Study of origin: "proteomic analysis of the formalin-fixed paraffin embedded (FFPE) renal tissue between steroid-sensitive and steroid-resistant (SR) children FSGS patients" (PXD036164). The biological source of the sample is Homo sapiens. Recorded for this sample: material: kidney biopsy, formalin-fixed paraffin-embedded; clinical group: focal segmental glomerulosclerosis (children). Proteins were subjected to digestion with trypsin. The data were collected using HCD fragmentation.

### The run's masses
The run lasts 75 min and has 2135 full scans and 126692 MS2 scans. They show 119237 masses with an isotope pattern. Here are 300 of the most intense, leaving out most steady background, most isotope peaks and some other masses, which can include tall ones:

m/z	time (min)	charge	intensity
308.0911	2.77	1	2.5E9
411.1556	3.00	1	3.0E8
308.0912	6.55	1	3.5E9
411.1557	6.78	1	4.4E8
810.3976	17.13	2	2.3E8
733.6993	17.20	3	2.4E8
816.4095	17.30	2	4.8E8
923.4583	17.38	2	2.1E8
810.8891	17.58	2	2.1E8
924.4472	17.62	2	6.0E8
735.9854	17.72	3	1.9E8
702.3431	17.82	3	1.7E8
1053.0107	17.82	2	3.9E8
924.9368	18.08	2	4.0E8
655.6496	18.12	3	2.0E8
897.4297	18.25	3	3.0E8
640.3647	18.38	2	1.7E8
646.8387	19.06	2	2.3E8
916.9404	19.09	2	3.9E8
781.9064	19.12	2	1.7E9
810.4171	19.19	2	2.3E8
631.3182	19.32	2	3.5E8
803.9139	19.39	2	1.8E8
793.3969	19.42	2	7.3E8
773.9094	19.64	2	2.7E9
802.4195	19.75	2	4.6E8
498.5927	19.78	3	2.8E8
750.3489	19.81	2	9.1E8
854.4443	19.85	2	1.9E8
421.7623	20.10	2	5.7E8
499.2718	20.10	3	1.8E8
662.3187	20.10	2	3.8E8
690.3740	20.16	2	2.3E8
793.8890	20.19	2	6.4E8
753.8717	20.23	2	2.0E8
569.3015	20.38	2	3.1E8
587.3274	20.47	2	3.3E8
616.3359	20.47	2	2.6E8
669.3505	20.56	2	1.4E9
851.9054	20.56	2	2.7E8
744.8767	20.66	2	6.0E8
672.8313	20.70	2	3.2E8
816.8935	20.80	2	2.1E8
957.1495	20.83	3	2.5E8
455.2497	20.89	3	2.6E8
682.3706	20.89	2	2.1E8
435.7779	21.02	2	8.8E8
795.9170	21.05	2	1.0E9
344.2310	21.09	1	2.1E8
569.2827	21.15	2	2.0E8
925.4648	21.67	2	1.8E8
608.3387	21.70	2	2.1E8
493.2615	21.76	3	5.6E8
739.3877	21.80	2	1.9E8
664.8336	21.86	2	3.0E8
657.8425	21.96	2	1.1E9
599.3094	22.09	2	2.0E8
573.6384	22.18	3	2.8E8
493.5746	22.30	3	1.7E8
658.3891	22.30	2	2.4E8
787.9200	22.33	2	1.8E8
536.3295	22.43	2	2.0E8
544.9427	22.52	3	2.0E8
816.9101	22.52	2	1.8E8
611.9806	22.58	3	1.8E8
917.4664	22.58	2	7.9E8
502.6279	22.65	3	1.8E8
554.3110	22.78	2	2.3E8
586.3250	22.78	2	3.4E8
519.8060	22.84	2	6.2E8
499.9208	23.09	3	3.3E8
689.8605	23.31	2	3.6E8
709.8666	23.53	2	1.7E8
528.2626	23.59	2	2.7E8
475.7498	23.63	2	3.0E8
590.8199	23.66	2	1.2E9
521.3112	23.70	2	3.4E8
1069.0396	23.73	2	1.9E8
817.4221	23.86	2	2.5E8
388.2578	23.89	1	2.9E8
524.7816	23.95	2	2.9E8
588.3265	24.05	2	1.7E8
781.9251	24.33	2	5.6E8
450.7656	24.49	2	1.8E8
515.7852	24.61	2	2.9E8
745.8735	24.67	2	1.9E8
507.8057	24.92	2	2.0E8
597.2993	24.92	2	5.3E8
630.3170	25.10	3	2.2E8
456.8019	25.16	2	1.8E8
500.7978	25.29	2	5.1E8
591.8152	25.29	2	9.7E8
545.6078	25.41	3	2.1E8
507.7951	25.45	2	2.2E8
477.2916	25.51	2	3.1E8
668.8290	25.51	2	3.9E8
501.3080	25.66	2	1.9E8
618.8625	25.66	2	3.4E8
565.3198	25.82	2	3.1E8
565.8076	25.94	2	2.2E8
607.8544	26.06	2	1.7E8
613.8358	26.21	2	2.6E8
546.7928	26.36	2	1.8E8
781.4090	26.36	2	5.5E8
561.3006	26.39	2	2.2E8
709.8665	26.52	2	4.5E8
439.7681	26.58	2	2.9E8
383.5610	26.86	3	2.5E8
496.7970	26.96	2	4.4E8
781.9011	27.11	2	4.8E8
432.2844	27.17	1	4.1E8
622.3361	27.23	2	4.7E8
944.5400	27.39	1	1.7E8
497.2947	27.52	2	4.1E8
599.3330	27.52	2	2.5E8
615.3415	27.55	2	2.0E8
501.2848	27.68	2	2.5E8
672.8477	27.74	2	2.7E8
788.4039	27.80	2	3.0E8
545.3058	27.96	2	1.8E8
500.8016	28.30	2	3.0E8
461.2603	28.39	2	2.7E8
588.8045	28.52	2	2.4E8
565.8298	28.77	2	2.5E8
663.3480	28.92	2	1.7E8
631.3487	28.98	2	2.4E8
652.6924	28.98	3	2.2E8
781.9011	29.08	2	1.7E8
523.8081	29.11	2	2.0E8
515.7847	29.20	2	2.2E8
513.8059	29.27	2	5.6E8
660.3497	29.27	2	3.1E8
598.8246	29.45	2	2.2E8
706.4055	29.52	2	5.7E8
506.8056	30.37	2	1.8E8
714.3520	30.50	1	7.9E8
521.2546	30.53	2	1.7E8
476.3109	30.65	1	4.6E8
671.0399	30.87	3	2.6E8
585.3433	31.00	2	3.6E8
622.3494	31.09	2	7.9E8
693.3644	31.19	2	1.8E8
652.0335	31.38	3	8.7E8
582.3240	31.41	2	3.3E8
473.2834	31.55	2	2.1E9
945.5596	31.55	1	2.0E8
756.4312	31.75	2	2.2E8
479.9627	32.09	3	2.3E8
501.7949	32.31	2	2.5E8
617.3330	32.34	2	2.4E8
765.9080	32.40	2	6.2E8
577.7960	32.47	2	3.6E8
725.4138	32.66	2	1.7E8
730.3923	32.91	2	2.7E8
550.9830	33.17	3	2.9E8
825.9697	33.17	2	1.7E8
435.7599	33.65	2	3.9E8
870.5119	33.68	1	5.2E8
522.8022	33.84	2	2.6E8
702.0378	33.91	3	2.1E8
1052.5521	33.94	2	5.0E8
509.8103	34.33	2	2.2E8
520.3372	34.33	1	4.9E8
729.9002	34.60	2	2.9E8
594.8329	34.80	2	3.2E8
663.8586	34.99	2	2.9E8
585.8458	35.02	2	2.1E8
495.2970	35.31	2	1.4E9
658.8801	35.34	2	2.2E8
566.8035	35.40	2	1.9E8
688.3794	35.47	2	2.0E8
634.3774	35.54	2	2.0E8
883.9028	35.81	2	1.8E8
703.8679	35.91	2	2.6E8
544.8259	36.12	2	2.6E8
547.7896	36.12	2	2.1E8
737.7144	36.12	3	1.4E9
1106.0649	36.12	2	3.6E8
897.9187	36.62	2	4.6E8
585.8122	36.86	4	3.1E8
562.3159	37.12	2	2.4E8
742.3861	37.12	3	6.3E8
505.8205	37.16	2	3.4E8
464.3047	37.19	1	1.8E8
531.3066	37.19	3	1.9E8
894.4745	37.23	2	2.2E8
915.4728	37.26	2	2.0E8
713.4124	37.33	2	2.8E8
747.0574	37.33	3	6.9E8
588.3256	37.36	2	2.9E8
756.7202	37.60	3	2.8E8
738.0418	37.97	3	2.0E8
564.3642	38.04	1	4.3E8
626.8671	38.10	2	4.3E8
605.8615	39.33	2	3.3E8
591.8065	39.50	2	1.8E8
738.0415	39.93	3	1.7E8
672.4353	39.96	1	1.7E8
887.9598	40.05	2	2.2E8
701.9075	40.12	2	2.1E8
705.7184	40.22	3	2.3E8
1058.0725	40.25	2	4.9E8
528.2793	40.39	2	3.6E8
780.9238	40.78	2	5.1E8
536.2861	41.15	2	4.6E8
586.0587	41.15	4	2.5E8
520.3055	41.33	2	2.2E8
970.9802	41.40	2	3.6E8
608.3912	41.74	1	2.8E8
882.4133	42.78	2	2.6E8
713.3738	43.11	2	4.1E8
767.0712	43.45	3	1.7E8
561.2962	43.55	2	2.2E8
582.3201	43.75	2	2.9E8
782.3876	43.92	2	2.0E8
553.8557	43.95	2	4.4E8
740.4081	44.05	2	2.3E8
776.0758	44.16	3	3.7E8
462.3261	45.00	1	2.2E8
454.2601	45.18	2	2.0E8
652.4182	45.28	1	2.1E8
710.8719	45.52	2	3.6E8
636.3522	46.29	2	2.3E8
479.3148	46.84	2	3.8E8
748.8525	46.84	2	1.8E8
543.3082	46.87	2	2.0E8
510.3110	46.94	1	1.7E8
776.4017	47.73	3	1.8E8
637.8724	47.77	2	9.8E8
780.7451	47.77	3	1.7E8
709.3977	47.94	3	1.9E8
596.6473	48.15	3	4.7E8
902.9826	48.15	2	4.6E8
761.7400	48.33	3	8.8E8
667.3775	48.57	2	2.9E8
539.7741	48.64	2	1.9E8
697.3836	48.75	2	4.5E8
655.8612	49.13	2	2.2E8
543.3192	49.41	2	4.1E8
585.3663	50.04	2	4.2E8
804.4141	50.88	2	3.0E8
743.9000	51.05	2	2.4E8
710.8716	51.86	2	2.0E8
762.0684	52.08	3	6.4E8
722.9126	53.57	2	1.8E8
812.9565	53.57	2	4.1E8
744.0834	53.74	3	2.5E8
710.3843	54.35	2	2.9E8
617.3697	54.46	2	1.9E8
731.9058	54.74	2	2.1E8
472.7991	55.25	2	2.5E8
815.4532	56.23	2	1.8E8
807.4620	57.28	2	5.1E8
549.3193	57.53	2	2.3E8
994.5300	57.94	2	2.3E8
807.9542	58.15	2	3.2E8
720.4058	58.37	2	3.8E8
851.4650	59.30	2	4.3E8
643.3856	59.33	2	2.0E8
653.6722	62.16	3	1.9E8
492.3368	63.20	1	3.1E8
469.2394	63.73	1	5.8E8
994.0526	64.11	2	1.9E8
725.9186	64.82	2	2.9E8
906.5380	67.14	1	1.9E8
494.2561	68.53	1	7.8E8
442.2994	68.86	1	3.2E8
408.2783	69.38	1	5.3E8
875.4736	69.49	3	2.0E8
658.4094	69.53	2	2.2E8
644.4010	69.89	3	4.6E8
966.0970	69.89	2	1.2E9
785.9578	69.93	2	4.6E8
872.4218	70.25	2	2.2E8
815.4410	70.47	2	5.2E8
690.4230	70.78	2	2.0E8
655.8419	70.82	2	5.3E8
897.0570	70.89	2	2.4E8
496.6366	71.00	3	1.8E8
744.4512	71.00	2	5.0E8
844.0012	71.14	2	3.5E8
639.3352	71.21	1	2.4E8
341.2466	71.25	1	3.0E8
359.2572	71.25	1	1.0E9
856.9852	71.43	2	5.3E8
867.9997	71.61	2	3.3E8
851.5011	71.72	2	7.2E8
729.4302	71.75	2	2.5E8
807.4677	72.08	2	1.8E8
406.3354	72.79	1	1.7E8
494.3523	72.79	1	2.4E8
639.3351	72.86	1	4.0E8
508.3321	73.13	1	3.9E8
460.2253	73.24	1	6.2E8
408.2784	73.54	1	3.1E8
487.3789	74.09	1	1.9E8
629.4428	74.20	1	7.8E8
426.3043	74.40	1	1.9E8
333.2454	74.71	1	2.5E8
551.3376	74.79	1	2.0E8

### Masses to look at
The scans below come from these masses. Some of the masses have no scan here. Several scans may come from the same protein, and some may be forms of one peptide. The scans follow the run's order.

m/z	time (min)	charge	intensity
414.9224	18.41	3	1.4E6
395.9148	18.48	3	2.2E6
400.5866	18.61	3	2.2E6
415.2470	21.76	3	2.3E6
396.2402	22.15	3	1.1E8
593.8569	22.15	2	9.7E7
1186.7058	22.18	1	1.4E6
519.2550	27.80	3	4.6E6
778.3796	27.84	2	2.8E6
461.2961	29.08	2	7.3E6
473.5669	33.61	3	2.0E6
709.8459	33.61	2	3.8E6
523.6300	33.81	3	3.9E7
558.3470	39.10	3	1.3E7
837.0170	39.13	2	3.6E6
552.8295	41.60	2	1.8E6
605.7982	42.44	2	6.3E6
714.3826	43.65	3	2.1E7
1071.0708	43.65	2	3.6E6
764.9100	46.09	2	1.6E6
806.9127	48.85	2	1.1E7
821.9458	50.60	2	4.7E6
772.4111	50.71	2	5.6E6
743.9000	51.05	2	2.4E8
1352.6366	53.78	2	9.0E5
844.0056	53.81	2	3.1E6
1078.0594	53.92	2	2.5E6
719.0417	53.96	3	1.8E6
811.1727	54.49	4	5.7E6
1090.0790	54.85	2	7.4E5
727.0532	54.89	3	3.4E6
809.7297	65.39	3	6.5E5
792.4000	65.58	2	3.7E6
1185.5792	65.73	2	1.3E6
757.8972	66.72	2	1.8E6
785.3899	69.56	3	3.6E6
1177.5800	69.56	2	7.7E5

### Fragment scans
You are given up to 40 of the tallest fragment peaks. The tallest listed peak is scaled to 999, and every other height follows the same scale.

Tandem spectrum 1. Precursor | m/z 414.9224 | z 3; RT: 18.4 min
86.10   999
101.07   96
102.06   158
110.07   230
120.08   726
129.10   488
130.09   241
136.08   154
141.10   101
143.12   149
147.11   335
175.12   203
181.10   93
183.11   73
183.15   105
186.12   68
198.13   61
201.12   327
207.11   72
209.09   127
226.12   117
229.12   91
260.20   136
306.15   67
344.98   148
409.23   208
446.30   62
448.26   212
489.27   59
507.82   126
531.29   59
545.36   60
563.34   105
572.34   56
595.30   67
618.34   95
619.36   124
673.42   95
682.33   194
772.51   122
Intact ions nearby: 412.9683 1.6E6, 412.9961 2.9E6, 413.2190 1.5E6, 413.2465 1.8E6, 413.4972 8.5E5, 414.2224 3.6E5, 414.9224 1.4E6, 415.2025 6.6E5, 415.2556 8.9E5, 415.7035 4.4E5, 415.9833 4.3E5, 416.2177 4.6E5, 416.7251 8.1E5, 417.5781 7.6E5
Likeliest peptide: VEGK[Carbamidomethyl]VQVSVLK (70%)
Assigned peaks: 147.11 [y1+], 260.20 [y2+], 446.30 [y4+], 545.36 [y5+], 673.42 [y6+], 772.51 [y7+], 507.82 [y9++], 572.34 [y10++], 229.12 [b2+], 129.10 [y1-H2O+], 130.09 [y1-NH3+], 563.34 [y10-H2O++], 201.12 [a2+], 86.10 [imm(L/I)], 101.07 [imm(Q)], 102.06 [imm(E)]

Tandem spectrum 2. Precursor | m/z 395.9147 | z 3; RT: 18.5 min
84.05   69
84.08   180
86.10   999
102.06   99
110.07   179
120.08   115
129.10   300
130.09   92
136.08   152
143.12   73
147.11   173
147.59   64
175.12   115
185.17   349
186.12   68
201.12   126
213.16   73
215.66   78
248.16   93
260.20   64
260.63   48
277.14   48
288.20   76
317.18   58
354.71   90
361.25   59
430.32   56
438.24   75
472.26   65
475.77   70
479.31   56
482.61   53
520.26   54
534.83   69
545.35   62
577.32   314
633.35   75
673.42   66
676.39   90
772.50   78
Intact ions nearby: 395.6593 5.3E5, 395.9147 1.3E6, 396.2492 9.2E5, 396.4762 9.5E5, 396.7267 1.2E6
Likeliest peptide: VEGKVQVSVLK (99%)
Assigned peaks: 147.11 [y1+], 260.20 [y2+], 673.42 [y6+], 772.50 [y7+], 479.31 [y9++], 129.10 [y1-H2O+], 130.09 [y1-NH3+], 534.83 [y10-H2O++], 201.12 [a2+], 84.05 [imm(E-H2O)], 84.08 [imm(K-NH3)], 86.10 [imm(L/I)], 102.06 [imm(E)]

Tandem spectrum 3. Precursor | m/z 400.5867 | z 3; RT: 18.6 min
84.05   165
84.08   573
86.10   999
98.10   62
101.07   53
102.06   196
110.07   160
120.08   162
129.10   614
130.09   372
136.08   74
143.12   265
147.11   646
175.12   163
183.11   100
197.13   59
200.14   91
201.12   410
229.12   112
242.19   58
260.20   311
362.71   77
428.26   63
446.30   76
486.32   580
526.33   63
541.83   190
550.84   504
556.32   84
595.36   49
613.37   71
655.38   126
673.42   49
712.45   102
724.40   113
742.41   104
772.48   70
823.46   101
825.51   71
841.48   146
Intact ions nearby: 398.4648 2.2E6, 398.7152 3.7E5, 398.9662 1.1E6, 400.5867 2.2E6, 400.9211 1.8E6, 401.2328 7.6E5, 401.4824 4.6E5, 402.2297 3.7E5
Against scan 2, the neutral mass is about 14.02 Da heavier. The peaks in common include scan 2's y1+, y2+, y6+ and y7+. Shifted by that mass, divided by the ion's charge: that scan's y9++ to 486.32.
Likeliest peptide: VEGK[Methyl]VQVSVLK (85%)
Assigned peaks: 147.11 [y1+], 260.20 [y2+], 446.30 [y4+], 673.42 [y6+], 772.48 [y7+], 486.32 [y9++], 550.84 [y10++], 229.12 [b2+], 428.26 [b4+], 655.38 [b6+], 841.48 [b8+], 129.10 [y1-H2O+], 130.09 [y1-NH3+], 242.19 [y2-H2O+], 541.83 [y10-H2O++], 823.46 [b8-H2O+], 201.12 [a2+], 200.14 [int GK[Methyl]], 84.05 [imm(E-H2O)], 84.08 [imm(K-NH3)], 86.10 [imm(L/I)], 101.07 [imm(Q)], 102.06 [imm(E)]

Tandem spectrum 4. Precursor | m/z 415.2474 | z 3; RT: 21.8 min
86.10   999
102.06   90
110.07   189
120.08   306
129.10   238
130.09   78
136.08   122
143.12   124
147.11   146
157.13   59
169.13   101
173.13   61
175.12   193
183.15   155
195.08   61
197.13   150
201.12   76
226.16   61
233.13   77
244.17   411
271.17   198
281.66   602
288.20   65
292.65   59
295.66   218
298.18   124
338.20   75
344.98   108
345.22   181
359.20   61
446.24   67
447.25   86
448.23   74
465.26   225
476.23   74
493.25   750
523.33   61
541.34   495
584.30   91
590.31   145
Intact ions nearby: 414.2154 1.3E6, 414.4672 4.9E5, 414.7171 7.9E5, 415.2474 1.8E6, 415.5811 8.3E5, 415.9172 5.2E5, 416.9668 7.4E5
Likeliest peptide: [Carbamidomethyl]-QHGIPIPVTPK (35%); else QH[Carbamidomethyl]GIPIPVTPK (35%)
The peaks do not settle the modification site.
Assigned peaks for the leading candidate: 147.11 [y1+], 244.17 [y2+], 345.22 [y3+], 541.34 [y5+], 271.17 [y5++], 493.25 [b4+], 590.31 [b5+], 295.66 [b5++], 129.10 [y1-H2O+], 130.09 [y1-NH3+], 523.33 [y5-H2O+], 476.23 [b4-NH3+], 465.26 [a4+], 169.13 [int PV-CO], 197.13 [int PV], 201.12 [int VT], 298.18 [int PVT], 86.10 [imm(L/I)], 110.07 [imm(H)]

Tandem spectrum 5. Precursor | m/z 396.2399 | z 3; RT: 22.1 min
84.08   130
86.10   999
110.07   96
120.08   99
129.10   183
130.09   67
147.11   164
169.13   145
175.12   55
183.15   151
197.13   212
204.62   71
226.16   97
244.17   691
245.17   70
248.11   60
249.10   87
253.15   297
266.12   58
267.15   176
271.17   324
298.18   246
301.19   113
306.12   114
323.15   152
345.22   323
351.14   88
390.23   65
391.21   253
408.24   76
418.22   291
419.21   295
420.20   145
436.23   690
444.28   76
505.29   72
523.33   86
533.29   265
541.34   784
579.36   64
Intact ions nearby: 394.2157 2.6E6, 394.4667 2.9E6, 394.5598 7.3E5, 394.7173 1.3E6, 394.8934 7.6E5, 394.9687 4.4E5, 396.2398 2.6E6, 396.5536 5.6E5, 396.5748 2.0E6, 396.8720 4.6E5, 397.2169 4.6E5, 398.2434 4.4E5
Likeliest peptide: QHGIPIPVTPK (99%)
Assigned peaks: 147.11 [y1+], 244.17 [y2+], 345.22 [y3+], 444.28 [y4+], 541.34 [y5+], 271.17 [y5++], 266.12 [b2+], 323.15 [b3+], 436.23 [b4+], 533.29 [b5+], 267.15 [b5++], 129.10 [y1-H2O+], 130.09 [y1-NH3+], 226.16 [y2-H2O+], 523.33 [y5-H2O+], 248.11 [b2-H2O+], 249.10 [b2-NH3+], 306.12 [b3-NH3+], 418.22 [b4-H2O+], 419.21 [b4-NH3+], 408.24 [a4+], 505.29 [a5+], 169.13 [int PV-CO], 197.13 [int PV], 298.18 [int PVT], 84.08 [imm(K-NH3)], 86.10 [imm(L/I)], 110.07 [imm(H)]

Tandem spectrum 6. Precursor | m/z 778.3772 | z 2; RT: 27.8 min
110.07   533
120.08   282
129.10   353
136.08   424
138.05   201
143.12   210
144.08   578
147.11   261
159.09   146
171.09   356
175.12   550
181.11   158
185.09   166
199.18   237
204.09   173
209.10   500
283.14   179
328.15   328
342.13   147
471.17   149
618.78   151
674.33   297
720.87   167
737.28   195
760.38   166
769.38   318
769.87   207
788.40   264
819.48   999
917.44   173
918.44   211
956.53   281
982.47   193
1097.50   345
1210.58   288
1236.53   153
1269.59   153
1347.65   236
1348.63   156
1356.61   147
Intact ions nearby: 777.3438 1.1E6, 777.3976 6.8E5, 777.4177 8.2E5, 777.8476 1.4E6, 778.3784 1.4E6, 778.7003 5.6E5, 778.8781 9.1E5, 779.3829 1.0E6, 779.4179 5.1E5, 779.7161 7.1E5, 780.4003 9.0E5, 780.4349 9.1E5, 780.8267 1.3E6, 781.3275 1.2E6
Likeliest peptide: HAHLDIEAFTMDR (90%)
Assigned peaks: 175.12 [y1+], 982.47 [y8+], 1097.50 [y9+], 1210.58 [y10+], 1347.65 [y11+], 674.33 [y11++], 209.10 [b2+], 328.15 [b3-H2O+], 181.11 [a2+], 769.38 [p-H2O++], 769.87 [p-NH3++], 110.07 [imm(H)], 120.08 [imm(F)]

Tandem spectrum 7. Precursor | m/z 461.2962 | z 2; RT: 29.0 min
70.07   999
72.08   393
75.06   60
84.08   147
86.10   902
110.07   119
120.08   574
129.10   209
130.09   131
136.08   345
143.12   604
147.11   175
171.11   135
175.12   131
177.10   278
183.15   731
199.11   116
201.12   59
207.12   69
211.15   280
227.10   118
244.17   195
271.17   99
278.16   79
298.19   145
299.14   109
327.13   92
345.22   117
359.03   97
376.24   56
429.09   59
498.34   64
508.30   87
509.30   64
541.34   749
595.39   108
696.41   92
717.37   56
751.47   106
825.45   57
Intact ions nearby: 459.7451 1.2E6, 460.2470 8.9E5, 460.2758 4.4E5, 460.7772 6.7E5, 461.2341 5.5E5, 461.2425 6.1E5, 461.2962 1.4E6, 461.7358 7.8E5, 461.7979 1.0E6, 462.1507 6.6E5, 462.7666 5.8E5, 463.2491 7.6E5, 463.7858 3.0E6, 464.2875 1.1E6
Against scan 5, this peptide measures about 265.12 Da lighter. Shared peaks include that scan's y1+, y2+, y3+, y5+ and y5++. Shifted by that mass: scan 5's b4+ to 171.11 (b2+ here).
Likeliest peptide: GIPIPVTPK (99%)
Assigned peaks: 147.11 [y1+], 244.17 [y2+], 345.22 [y3+], 541.34 [y5+], 271.17 [y5++], 751.47 [y7+], 376.24 [y7++], 171.11 [b2+], 129.10 [y1-H2O+], 130.09 [y1-NH3+], 143.12 [a2+], 183.15 [int IP-CO], 199.11 [int TP], 201.12 [int VT], 211.15 [int IP], 70.07 [imm(P)], 72.08 [imm(V)], 84.08 [imm(K-NH3)], 86.10 [imm(L/I)]

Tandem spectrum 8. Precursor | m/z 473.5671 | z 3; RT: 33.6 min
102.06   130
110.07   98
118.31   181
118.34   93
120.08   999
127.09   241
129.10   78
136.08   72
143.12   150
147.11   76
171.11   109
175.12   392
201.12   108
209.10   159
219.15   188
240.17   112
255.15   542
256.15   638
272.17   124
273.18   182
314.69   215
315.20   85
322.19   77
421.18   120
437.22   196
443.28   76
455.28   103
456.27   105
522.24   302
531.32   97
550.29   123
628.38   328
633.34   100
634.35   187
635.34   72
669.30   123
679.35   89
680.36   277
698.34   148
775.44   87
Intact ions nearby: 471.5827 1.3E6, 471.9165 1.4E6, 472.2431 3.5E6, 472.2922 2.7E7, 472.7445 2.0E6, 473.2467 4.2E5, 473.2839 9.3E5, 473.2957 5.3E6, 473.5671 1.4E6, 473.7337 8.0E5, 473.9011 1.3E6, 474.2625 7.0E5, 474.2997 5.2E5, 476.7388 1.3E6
Likeliest peptide: AHLDIEAFTMDR (99%)
Assigned peaks: 175.12 [y1+], 421.18 [y3+], 522.24 [y4+], 669.30 [y5+], 209.10 [b2+], 322.19 [b3+], 437.22 [b4+], 550.29 [b5+], 679.35 [b6+], 102.06 [imm(E)], 110.07 [imm(H)], 120.08 [imm(F)]

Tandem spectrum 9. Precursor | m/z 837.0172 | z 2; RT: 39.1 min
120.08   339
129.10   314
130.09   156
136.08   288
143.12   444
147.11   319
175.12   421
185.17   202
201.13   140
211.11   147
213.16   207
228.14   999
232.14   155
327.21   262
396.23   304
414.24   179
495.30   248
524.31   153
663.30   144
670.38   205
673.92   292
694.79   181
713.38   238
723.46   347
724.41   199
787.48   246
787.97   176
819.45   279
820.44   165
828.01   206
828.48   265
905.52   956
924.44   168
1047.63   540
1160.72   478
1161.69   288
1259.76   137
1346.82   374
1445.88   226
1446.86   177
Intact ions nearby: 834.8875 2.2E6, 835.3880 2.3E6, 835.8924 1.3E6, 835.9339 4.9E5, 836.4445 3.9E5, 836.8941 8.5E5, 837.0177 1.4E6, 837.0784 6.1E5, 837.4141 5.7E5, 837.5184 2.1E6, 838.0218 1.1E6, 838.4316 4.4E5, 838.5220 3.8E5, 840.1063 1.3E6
Likeliest peptide: VQVSVLK[Methyl]GQVYILGR (90%)
Assigned peaks: 175.12 [y1+], 232.14 [y2+], 905.52 [y8+], 1047.63 [y9+], 524.31 [y9++], 1160.72 [y10+], 1346.82 [y12+], 673.92 [y12++], 1445.88 [y13+], 723.46 [y13++], 787.48 [y14++], 228.14 [b2+], 327.21 [b3+], 414.24 [b4+], 211.11 [b2-NH3+], 396.23 [b4-H2O+], 495.30 [b5-H2O+], 828.01 [p-H2O++], 185.17 [int VL-CO], 213.16 [int VL], 136.08 [imm(Y)]

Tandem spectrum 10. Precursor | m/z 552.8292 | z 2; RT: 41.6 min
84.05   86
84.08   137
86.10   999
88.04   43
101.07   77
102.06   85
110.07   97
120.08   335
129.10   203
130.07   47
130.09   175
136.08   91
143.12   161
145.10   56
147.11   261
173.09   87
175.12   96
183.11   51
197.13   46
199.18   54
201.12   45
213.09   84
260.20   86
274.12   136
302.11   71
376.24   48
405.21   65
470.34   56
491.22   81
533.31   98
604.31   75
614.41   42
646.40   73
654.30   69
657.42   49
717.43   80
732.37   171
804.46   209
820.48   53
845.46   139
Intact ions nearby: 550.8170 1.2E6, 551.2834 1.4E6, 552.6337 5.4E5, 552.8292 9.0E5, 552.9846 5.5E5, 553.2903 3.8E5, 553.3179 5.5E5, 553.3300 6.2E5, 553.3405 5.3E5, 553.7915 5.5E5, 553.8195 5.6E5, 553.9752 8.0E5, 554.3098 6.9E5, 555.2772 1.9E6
Likeliest peptide: [Gln->pyro-Glu]-QLEHLQLLK (99%)
Assigned peaks: 147.11 [y1+], 260.20 [y2+], 376.24 [y6++], 491.22 [b4+], 604.31 [b5+], 732.37 [b6+], 845.46 [b7+], 129.10 [y1-H2O+], 130.09 [y1-NH3+], 84.05 [a1+], 197.13 [a2+], 84.08 [imm(K-NH3)], 86.10 [imm(L/I)], 101.07 [imm(Q)], 102.06 [imm(E)], 110.07 [imm(H)]
Apparently also in the isolation window: DWSALSSLAR (2+), giving 175.12 [y1+], 533.31 [y5+], 646.40 [y6+], 717.43 [y7+], 804.46 [y8+]

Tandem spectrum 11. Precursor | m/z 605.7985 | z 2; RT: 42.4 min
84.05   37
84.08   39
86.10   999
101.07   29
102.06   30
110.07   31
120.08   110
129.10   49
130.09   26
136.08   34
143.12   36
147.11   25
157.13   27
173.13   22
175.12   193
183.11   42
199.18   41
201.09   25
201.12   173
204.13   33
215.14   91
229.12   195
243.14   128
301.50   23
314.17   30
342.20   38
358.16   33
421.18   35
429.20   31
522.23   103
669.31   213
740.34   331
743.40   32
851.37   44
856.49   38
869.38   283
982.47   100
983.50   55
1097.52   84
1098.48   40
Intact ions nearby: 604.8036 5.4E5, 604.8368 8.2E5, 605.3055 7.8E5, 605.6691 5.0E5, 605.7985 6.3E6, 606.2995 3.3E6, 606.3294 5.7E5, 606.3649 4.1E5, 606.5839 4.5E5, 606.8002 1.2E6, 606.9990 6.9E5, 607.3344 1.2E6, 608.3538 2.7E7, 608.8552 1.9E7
Relative to scan 8, this peptide measures about 208.10 Da lighter. Recurring here: scan 8's y1+, y3+, y4+ and y5+. Moved by the same mass: that scan's b4+ to 229.12 (b2+ here), b5+ to 342.20 (b3+ here).
Likeliest peptide: LDIEAFTMDR (99%)
Assigned peaks: 175.12 [y1+], 421.18 [y3+], 522.23 [y4+], 669.31 [y5+], 740.34 [y6+], 869.38 [y7+], 982.47 [y8+], 229.12 [b2+], 342.20 [b3+], 851.37 [y7-H2O+], 201.12 [a2+], 201.09 [int EA], 215.14 [int IE-CO], 243.14 [int IE], 314.17 [int IEA], 358.16 [int DIE], 429.20 [int DIEA], 84.05 [imm(E-H2O)], 86.10 [imm(L/I)], 102.06 [imm(E)], 120.08 [imm(F)]

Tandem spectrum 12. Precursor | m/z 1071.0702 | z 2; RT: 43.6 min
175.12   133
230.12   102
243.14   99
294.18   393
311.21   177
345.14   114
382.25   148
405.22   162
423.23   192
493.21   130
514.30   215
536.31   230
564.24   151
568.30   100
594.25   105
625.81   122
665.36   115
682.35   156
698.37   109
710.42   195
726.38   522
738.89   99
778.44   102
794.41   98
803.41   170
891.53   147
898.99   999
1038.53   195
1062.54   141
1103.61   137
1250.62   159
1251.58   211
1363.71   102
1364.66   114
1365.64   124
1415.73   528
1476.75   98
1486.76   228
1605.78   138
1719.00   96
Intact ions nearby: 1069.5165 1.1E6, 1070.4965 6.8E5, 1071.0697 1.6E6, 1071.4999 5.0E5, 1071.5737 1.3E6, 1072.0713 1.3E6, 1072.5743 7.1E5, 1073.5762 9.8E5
Likeliest peptide: TQDPAK[Methyl]APNTPDILEIEFK (85%)
Assigned peaks: 294.18 [y2+], 423.23 [y3+], 536.31 [y4+], 665.36 [y5+], 778.44 [y6+], 891.53 [y7+], 1103.61 [y9+], 1415.73 [y12+], 1486.76 [y13+], 898.99 [y16++], 230.12 [b2+], 345.14 [b3+], 726.38 [b7+], 1038.53 [b10+], 568.30 [b11++], 1250.62 [b12+], 625.81 [b12++], 1363.71 [b13+], 682.35 [b13++], 1476.75 [b14+], 738.89 [b14++], 803.41 [b15++], 405.22 [y3-H2O+], 794.41 [b15-H2O++], 1062.54 [p-NH3++], 243.14 [int LE], 311.21 [int PAK[Methyl]], 382.25 [int PAK[Methyl]A]

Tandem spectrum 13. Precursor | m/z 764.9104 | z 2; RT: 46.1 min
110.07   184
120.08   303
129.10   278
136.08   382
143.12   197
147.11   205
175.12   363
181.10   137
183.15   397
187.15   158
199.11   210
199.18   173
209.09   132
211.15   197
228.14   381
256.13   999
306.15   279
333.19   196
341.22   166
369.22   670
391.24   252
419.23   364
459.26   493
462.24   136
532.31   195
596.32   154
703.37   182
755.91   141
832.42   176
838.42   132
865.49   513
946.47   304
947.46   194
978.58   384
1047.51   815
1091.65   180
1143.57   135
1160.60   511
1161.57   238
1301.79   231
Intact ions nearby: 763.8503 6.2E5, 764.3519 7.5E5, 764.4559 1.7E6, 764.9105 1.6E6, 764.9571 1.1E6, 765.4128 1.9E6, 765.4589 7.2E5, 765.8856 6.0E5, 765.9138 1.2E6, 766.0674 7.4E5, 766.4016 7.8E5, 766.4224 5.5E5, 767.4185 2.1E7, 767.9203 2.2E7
Likeliest peptide: [Formyl]-NILLTNEQLESAR (85%)
Assigned peaks: 175.12 [y1+], 333.19 [y3+], 462.24 [y4+], 832.42 [y7+], 1047.51 [y9+], 1160.60 [y10+], 256.13 [b2+], 369.22 [b3+], 1143.57 [y10-NH3+], 228.14 [a2+], 341.22 [a3+], 755.91 [p-H2O++]

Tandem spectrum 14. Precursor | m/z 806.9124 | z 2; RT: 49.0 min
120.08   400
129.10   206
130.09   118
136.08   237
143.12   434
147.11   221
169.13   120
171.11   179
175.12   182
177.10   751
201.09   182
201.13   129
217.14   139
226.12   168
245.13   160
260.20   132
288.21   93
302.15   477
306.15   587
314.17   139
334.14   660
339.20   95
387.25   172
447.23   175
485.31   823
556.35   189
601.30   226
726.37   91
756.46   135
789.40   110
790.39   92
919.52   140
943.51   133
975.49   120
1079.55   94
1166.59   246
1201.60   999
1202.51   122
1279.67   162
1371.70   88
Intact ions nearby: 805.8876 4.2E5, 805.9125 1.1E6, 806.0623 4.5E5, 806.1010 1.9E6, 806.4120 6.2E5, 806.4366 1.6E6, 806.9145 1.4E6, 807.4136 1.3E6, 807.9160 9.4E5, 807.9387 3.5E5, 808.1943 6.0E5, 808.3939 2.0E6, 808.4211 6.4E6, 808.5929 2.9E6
Likeliest peptide: [Carbamidomethyl]-FELSC[Carbamidomethyl]YSLAPQIK (60%); else FE[Carbamidomethyl]LSC[Carbamidomethyl]YSLAPQIK (10%)
The peaks do not settle the modification site.
Assigned peaks for the leading candidate: 147.11 [y1+], 260.20 [y2+], 485.31 [y4+], 556.35 [y5+], 756.46 [y7+], 919.52 [y8+], 1079.55 [y9+], 1166.59 [y10+], 1279.67 [y11+], 334.14 [b2+], 447.23 [b3+], 129.10 [y1-H2O+], 130.09 [y1-NH3+], 177.10 [a1+], 306.15 [a2+], 201.13 [int LS], 226.12 [int PQ], 339.20 [int PQI], 120.08 [imm(F)], 136.08 [imm(Y)]

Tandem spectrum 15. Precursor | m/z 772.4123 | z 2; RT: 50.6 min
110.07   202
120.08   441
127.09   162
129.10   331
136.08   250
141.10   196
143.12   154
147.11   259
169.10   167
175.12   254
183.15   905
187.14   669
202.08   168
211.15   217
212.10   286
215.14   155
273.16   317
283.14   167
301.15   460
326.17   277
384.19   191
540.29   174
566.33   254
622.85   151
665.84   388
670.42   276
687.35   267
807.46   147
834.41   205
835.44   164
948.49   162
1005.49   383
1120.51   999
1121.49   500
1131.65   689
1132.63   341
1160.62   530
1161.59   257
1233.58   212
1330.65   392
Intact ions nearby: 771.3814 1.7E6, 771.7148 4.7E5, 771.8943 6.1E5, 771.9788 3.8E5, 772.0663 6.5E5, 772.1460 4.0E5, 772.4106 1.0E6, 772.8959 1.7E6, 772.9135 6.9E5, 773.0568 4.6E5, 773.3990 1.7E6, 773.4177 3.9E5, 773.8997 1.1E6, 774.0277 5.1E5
Likeliest peptide: APNTPD[Carbamidomethyl]ILEIEFK (15%); else APNTPDILE[Carbamidomethyl]IEFK (15%); else APNTPDILEIE[Carbamidomethyl]FK (10%)
The peaks do not settle the modification site.
Assigned peaks for the leading candidate: 147.11 [y1+], 1160.62 [y9+], 169.10 [b2+], 283.14 [b3+], 384.19 [b4+], 129.10 [y1-H2O+], 141.10 [a2+], 120.08 [imm(F)]

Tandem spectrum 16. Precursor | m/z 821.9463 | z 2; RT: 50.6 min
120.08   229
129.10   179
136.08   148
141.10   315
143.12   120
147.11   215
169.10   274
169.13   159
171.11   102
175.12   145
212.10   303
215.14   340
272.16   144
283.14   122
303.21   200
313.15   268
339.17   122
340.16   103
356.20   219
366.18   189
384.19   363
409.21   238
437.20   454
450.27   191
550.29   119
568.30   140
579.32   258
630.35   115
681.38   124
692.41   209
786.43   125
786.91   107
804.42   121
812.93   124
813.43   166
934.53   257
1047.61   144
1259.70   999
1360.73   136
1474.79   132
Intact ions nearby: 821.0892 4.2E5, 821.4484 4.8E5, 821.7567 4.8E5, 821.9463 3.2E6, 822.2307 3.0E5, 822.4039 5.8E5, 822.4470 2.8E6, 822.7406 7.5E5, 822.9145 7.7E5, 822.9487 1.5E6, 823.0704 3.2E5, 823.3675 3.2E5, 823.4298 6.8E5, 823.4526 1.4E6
Likeliest peptide: APNTPDILEIEFK[Formyl]K (90%)
Assigned peaks: 147.11 [y1+], 303.21 [y2+], 450.27 [y3+], 579.32 [y4+], 692.41 [y5+], 934.53 [y7+], 1047.61 [y8+], 1259.70 [y10+], 630.35 [y10++], 1360.73 [y11+], 1474.79 [y12+], 786.43 [y13++], 169.10 [b2+], 283.14 [b3+], 384.19 [b4+], 129.10 [y1-H2O+], 366.18 [b4-H2O+], 141.10 [a2+], 356.20 [a4+], 812.93 [p-H2O++], 813.43 [p-NH3++], 212.10 [int PN], 313.15 [int PNT], 568.30 [int PDILE], 120.08 [imm(F)]

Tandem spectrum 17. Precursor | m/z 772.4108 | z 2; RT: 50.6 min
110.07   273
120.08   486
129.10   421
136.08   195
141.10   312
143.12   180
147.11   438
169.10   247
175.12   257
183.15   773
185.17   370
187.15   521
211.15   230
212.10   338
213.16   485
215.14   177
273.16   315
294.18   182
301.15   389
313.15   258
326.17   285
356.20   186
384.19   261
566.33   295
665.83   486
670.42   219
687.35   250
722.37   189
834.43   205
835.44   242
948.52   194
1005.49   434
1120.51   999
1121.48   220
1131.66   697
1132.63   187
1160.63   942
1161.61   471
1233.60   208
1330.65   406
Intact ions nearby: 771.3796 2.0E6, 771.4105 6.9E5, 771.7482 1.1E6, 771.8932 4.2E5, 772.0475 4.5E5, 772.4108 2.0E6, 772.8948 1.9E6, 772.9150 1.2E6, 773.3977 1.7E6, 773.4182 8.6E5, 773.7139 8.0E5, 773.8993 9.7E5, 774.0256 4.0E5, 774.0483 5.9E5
Likeliest peptide: APNTPDILE[Carbamidomethyl]IEFK (40%); else APNTPDILEIE[Carbamidomethyl]FK (35%)
The peaks do not settle the modification site.
Assigned peaks for the leading candidate: 147.11 [y1+], 294.18 [y2+], 722.37 [y5+], 835.44 [y6+], 948.52 [y7+], 1160.63 [y9+], 169.10 [b2+], 384.19 [b4+], 129.10 [y1-H2O+], 1233.60 [b11-NH3+], 141.10 [a2+], 313.15 [int PNT], 326.17 [int PDI], 120.08 [imm(F)]

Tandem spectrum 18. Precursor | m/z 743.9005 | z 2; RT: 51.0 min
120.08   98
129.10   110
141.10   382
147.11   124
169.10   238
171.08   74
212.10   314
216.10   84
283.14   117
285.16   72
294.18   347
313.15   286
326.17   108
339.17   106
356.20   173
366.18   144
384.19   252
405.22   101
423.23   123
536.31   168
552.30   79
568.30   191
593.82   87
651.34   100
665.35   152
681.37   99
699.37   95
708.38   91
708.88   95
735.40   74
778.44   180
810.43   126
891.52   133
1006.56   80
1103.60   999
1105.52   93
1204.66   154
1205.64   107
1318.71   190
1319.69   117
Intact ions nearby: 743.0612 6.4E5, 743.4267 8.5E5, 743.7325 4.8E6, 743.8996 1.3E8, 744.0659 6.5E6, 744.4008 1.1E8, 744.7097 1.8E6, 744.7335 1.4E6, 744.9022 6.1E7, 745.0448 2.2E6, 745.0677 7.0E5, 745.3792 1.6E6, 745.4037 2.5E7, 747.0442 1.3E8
Against scan 16, this peptide measures about 156.09 Da lighter. Shared peaks include that scan's b2+, b3+, b4+ and y1+. Moved by the same mass: scan 16's y3+ to 294.18 (y2+ here), y4+ to 423.23 (y3+ here), y5+ to 536.31 (y4+ here), y7+ to 778.44 (y6+ here), y8+ to 891.52 (y7+ here).
Likeliest peptide: APNTPDILEIEFK (99%)
Assigned peaks: 147.11 [y1+], 294.18 [y2+], 423.23 [y3+], 536.31 [y4+], 665.35 [y5+], 778.44 [y6+], 891.52 [y7+], 1006.56 [y8+], 1103.60 [y9+], 552.30 [y9++], 1204.66 [y10+], 1318.71 [y11+], 708.38 [y12++], 169.10 [b2+], 283.14 [b3+], 384.19 [b4+], 129.10 [y1-H2O+], 405.22 [y3-H2O+], 593.82 [y10-H2O++], 651.34 [y11-NH3++], 699.37 [y12-H2O++], 366.18 [b4-H2O+], 141.10 [a2+], 356.20 [a4+], 212.10 [int PN], 216.10 [int NT], 313.15 [int PNT], 326.17 [int PDI], 568.30 [int PDILE], 120.08 [imm(F)], 708.88 [y12++ 13C]

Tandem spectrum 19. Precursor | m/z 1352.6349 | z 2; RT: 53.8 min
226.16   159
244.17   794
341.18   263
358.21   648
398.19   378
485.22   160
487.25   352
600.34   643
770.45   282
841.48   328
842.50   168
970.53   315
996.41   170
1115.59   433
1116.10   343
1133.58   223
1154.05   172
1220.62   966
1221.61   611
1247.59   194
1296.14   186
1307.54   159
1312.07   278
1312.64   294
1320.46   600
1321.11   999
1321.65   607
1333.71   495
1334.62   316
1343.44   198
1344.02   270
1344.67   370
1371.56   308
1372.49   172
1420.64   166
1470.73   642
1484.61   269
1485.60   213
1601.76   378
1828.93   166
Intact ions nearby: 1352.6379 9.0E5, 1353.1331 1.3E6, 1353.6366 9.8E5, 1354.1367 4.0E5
Likeliest peptide: NPWSM[Oxidation]DENLMHISYEAGILENPK (50%); else NPWSMDENLM[Oxidation]HISYEAGILENPK (45%)
The peaks do not settle the modification site.
Assigned peaks for the leading candidate: 244.17 [y2+], 358.21 [y3+], 487.25 [y4+], 600.34 [y5+], 770.45 [y7+], 841.48 [y8+], 970.53 [y9+], 1133.58 [y10+], 1220.62 [y11+], 1333.71 [y12+], 1828.93 [y16+], 1154.05 [y20++], 398.19 [b3+], 485.22 [b4+], 1371.56 [b11+], 996.41 [b17++], 226.16 [y2-H2O+], 341.18 [y3-NH3+], 1115.59 [y10-H2O+], 1420.64 [b12-CH4SO+]

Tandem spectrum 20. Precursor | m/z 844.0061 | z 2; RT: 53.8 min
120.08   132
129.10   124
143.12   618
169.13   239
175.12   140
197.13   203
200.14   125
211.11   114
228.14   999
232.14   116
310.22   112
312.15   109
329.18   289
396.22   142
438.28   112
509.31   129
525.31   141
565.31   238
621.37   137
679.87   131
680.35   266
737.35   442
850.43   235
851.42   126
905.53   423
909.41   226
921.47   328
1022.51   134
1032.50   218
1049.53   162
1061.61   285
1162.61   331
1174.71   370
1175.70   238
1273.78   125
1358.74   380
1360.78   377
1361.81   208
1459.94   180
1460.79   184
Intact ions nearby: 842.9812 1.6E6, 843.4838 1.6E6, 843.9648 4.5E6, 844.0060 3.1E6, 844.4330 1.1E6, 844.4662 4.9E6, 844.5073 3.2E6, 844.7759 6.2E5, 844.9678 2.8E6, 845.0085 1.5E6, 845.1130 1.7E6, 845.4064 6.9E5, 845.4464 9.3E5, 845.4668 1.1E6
Against scan 9, the neutral mass is about 13.98 Da heavier. Shared peaks include that scan's b2+, y1+, y2+ and y8+. Moved by the same mass: that scan's y9+ to 1061.61, y10+ to 1174.71, y12+ to 1360.78.
Likeliest peptide: VQVSVLK[Formyl]GQVYILGR (90%)
Assigned peaks: 175.12 [y1+], 232.14 [y2+], 621.37 [y5+], 905.53 [y8+], 1061.61 [y9+], 1174.71 [y10+], 1273.78 [y11+], 1360.78 [y12+], 228.14 [b2+], 211.11 [b2-NH3+], 396.22 [b4-H2O+], 525.31 [b10-NH3++], 200.14 [a2+]

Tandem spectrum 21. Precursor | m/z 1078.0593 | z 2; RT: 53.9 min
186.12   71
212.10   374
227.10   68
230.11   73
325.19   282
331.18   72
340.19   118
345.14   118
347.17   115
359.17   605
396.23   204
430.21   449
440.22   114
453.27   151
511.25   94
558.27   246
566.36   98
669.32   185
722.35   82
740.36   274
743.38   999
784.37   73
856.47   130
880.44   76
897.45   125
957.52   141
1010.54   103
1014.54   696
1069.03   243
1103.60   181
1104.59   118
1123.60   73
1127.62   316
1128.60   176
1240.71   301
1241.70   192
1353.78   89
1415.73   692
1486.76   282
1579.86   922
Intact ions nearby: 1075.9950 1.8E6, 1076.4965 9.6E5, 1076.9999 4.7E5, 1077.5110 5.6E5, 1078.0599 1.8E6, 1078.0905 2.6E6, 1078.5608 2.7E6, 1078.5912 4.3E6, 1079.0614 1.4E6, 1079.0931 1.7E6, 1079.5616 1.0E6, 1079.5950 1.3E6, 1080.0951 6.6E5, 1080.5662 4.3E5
Likeliest peptide: TQDPAK[Formyl]APNTPDILEIEFK (40%)
Assigned peaks: 1103.60 [y9+], 230.11 [b2+], 345.14 [b3+], 669.32 [b6+], 740.36 [b7+], 212.10 [b2-H2O+], 722.35 [b7-H2O+], 325.19 [int PAK[Formyl]], 396.23 [int PAK[Formyl]A], 440.22 [int DPAK[Formyl]]

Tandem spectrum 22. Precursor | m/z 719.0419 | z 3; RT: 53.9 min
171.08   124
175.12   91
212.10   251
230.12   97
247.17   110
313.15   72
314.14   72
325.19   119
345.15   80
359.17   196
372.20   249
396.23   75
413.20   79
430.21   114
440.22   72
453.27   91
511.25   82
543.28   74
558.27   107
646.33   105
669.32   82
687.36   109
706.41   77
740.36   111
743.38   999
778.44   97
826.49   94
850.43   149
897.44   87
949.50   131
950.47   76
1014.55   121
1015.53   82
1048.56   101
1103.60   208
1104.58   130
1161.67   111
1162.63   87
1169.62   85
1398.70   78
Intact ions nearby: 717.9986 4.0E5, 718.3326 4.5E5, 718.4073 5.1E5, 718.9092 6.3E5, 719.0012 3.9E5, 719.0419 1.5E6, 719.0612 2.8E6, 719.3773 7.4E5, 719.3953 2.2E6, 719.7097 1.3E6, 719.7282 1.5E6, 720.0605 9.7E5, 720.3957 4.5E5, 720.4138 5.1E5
Likeliest peptide: TQDPAK[Formyl]APNTPDILEIEFK (35%)
Assigned peaks: 778.44 [y6+], 1103.60 [y9+], 230.12 [b2+], 345.15 [b3+], 669.32 [b6+], 740.36 [b7+], 1398.70 [y12-NH3+], 212.10 [b2-H2O+]

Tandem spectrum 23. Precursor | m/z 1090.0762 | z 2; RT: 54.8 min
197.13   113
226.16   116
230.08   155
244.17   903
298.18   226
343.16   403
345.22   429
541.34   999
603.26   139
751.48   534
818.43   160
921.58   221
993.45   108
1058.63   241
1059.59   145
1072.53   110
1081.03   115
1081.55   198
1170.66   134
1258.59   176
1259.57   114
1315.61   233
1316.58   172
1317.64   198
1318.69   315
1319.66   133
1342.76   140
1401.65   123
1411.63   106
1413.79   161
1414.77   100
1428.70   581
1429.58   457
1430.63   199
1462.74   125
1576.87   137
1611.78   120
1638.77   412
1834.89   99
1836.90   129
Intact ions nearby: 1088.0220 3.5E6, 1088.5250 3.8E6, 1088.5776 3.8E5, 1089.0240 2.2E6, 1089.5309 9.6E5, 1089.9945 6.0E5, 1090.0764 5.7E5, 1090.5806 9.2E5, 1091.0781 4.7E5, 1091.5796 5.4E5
Against scan 5, this peptide measures about 992.44 Da heavier. The peaks in common include that scan's y2+, y3+ and y5+.
Likeliest peptide: NDLMEYAK[Formyl]QHGIPIPVTPK (90%)
Assigned peaks: 244.17 [y2+], 345.22 [y3+], 541.34 [y5+], 751.48 [y7+], 921.58 [y9+], 1058.63 [y10+], 1342.76 [y12+], 1576.87 [y14+], 230.08 [b2+], 343.16 [b3+], 993.45 [b8+], 1638.77 [b14+], 1834.89 [b16+], 226.16 [y2-H2O+], 1411.63 [b12-NH3+], 1081.55 [p-NH3++], 197.13 [int PV], 298.18 [int PVT]

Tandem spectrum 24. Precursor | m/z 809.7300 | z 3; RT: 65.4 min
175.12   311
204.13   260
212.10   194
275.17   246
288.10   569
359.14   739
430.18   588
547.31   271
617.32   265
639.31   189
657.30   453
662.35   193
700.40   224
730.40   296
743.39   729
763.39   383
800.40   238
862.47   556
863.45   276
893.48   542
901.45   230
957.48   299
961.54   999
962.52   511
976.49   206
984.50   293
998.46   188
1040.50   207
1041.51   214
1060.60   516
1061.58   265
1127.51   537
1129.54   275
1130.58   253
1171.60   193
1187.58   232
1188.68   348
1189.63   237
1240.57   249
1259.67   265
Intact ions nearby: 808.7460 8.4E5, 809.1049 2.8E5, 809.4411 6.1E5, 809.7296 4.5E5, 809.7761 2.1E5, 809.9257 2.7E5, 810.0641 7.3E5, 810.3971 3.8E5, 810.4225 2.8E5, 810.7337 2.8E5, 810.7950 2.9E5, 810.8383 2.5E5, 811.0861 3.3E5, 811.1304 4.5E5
Likeliest peptide: DGTTH[Carbamidomethyl]QTSLELFM[Oxidation]YLNEVAGK (35%)
Assigned peaks: 204.13 [y2+], 275.17 [y3+], 617.32 [y6+], 730.40 [y7+], 893.48 [y8+], 1040.50 [y9+], 1187.58 [y10+], 998.46 [b9+], 1127.51 [b10+], 1240.57 [b11+], 763.39 [y13-NH3++], 1041.51 [y9+ 13C]

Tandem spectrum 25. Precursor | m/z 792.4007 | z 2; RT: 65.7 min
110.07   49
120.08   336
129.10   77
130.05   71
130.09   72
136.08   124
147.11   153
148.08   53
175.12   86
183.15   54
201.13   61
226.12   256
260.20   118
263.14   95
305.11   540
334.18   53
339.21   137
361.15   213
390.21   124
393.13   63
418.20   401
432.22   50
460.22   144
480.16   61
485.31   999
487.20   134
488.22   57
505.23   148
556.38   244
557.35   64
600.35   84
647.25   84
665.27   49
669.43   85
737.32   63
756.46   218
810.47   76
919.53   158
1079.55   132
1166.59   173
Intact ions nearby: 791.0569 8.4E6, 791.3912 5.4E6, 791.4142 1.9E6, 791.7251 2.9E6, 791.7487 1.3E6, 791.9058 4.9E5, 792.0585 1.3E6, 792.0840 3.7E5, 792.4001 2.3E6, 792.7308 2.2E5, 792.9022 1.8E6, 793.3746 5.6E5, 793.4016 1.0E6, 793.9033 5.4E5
Likeliest peptide: [Formyl]-FELSC[Carbamidomethyl]YSLAPQIK (90%)
Assigned peaks: 147.11 [y1+], 260.20 [y2+], 485.31 [y4+], 669.43 [y6+], 756.46 [y7+], 919.53 [y8+], 1079.55 [y9+], 1166.59 [y10+], 305.11 [b2+], 418.20 [b3+], 505.23 [b4+], 665.27 [b5+], 129.10 [y1-H2O+], 130.09 [y1-NH3+], 647.25 [b5-H2O+], 148.08 [a1+], 390.21 [a3+], 201.13 [int LS], 226.12 [int PQ], 339.21 [int PQI], 120.08 [imm(F)], 136.08 [imm(Y)]

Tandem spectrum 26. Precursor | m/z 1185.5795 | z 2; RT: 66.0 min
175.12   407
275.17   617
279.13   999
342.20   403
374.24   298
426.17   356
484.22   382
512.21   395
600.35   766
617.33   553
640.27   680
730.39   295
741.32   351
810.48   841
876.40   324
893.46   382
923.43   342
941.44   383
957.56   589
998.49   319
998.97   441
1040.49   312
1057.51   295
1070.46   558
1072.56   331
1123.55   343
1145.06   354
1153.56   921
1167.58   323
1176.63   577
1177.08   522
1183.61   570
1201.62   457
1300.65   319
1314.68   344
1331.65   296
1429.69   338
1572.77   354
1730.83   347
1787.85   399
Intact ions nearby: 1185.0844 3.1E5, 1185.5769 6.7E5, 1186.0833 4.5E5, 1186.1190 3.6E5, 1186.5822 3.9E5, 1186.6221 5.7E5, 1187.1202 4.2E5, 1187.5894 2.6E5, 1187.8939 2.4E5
Likeliest peptide: DGTTHQTSLELFM[Oxidation]YLNEVAGK (99%)
Assigned peaks: 275.17 [y3+], 374.24 [y4+], 617.33 [y6+], 893.46 [y8+], 1040.49 [y9+], 1300.65 [y11+], 1429.69 [y12+], 998.49 [y17++], 512.21 [b5+], 640.27 [b6+], 741.32 [b7+], 941.44 [b9+], 1070.46 [b10+], 998.97 [b17++], 923.43 [b9-H2O+], 484.22 [a5+], 1177.08 [p-NH3++]
Apparently also in the isolation window: LLDIESQEELEDFPLPTVQR (2+), giving 175.12 [y1+], 342.20 [b3+], 600.35 [y5+], 810.48 [y7+], 1057.51 [b9+]

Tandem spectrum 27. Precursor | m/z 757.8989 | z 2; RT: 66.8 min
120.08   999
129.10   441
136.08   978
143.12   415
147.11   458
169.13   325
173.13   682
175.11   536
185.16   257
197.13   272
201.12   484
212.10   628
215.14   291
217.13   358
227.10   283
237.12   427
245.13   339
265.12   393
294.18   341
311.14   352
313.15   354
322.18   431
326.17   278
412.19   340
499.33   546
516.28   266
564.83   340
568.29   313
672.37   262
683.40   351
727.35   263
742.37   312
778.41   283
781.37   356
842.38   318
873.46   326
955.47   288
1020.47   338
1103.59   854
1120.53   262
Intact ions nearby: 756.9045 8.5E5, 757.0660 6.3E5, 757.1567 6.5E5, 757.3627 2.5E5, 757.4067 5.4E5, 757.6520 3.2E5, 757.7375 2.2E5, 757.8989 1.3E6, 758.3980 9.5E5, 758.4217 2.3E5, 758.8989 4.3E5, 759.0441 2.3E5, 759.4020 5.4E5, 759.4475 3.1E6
Likeliest peptide: [Formyl]-APNTPDILEIEFK (40%)
Assigned peaks: 147.11 [y1+], 294.18 [y2+], 1103.59 [y9+], 311.14 [b3+], 412.19 [b4+], 129.10 [y1-H2O+], 313.15 [int PNT], 326.17 [int PDI], 120.08 [imm(F)]

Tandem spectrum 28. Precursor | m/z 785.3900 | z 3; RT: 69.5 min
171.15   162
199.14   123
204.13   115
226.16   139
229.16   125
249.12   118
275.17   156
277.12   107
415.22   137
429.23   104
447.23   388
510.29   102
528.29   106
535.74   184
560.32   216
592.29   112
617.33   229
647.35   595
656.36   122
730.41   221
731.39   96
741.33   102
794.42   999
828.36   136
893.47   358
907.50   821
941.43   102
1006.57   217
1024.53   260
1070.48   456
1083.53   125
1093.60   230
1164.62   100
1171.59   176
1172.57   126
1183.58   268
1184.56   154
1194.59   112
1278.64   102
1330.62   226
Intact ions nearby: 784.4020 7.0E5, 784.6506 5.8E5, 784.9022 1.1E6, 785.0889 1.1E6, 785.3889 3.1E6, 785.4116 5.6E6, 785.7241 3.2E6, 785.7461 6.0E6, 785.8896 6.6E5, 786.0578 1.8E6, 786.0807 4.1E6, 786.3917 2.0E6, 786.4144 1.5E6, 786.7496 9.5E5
Relative to scan 26, the neutral mass is about 16.00 Da lighter. The peaks in common include scan 26's b7+, b9+, b10+, y3+, y6+ and y8+.
Likeliest peptide: DGTTHQTSLELFMYLNEVAGK (99%)
Assigned peaks: 204.13 [y2+], 275.17 [y3+], 617.33 [y6+], 730.41 [y7+], 893.47 [y8+], 447.23 [y8++], 1024.53 [y9+], 1171.59 [y10+], 741.33 [b7+], 828.36 [b8+], 941.43 [b9+], 1070.48 [b10+], 535.74 [b10++], 1183.58 [b11+], 592.29 [b11++], 1330.62 [b12+]
Apparently also in the isolation window: VVDTLGAGDTFNASVIFSLSQGR (3+), giving 199.14 [b2+], 560.32 [y5+], 647.35 [y6+], 794.42 [y7+], 907.50 [y8+], 1006.57 [y9+], 1093.60 [y10+]

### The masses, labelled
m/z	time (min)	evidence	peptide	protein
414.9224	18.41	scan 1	VEGK[Carbamidomethyl]VQVSVLK (uncertain)	ASS1, if the peptide is right
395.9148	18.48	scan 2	VEGKVQVSVLK	ASS1
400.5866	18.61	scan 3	VEGK[Methyl]VQVSVLK	ASS1
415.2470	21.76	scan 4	[Carbamidomethyl]-QHGIPIPVTPK (only a guess)	ASS1, if the peptide is right
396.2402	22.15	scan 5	QHGIPIPVTPK	ASS1
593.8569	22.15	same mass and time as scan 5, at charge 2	QHGIPIPVTPK	ASS1
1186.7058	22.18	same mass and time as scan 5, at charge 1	QHGIPIPVTPK	ASS1
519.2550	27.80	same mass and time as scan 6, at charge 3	HAHLDIEAFTMDR	ASS1
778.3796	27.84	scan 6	HAHLDIEAFTMDR	ASS1
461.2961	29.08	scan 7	GIPIPVTPK	ASS1
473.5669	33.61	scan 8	AHLDIEAFTMDR	ASS1
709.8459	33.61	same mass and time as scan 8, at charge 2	AHLDIEAFTMDR	ASS1
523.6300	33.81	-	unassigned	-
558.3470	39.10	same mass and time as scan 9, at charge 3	VQVSVLK[Methyl]GQVYILGR	ASS1
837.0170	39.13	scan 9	VQVSVLK[Methyl]GQVYILGR	ASS1
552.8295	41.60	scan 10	[Gln->pyro-Glu]-QLEHLQLLK	RAB11FIP3
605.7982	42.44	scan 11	LDIEAFTMDR	ASS1
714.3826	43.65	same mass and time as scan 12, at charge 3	TQDPAK[Methyl]APNTPDILEIEFK	ASS1
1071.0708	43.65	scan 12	TQDPAK[Methyl]APNTPDILEIEFK	ASS1
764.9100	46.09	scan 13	[Formyl]-NILLTNEQLESAR	SFXN1
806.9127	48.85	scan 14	[Carbamidomethyl]-FELSC[Carbamidomethyl]YSLAPQIK (uncertain)	ASS1, if the peptide is right
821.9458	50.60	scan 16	APNTPDILEIEFK[Formyl]K	ASS1
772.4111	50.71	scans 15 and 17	APNTPDILE[Carbamidomethyl]IEFK (only a guess)	ASS1, if the peptide is right
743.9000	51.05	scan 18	APNTPDILEIEFK	ASS1
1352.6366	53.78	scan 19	NPWSM[Oxidation]DENLMHISYEAGILENPK (site uncertain)	ASS1
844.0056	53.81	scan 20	VQVSVLK[Formyl]GQVYILGR	ASS1
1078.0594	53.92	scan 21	TQDPAK[Formyl]APNTPDILEIEFK (only a guess)	ASS1, if the peptide is right
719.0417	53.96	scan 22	TQDPAK[Formyl]APNTPDILEIEFK (only a guess)	ASS1, if the peptide is right
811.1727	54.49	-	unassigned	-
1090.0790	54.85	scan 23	NDLMEYAK[Formyl]QHGIPIPVTPK	ASS1
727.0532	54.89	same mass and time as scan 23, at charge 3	NDLMEYAK[Formyl]QHGIPIPVTPK	ASS1
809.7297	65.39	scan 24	DGTTH[Carbamidomethyl]QTSLELFM[Oxidation]YLNEVAGK (only a guess)	ASS1, if the peptide is right
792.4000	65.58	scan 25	[Formyl]-FELSC[Carbamidomethyl]YSLAPQIK	ASS1
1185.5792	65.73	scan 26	DGTTHQTSLELFM[Oxidation]YLNEVAGK	ASS1
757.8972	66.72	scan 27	[Formyl]-APNTPDILEIEFK (only a guess)	ASS1, if the peptide is right
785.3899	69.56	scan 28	DGTTHQTSLELFMYLNEVAGK	ASS1
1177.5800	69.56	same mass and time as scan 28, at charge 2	DGTTHQTSLELFMYLNEVAGK	ASS1

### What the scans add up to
- Scans 2, 3, 5, 6, 7, 8, 9, 11, 12, 16, 18, 19, 20, 23, 25, 26 and 28: 14 peptides of Argininosuccinate synthase (ASS1, P00966). These scans cover residues 128-140, 158-199, 210-229, 240-260, 292-304 and 345-363 of its 412 residues. Scans 1, 4, 14, 15, 17, 21, 22, 24 and 27 may belong here too.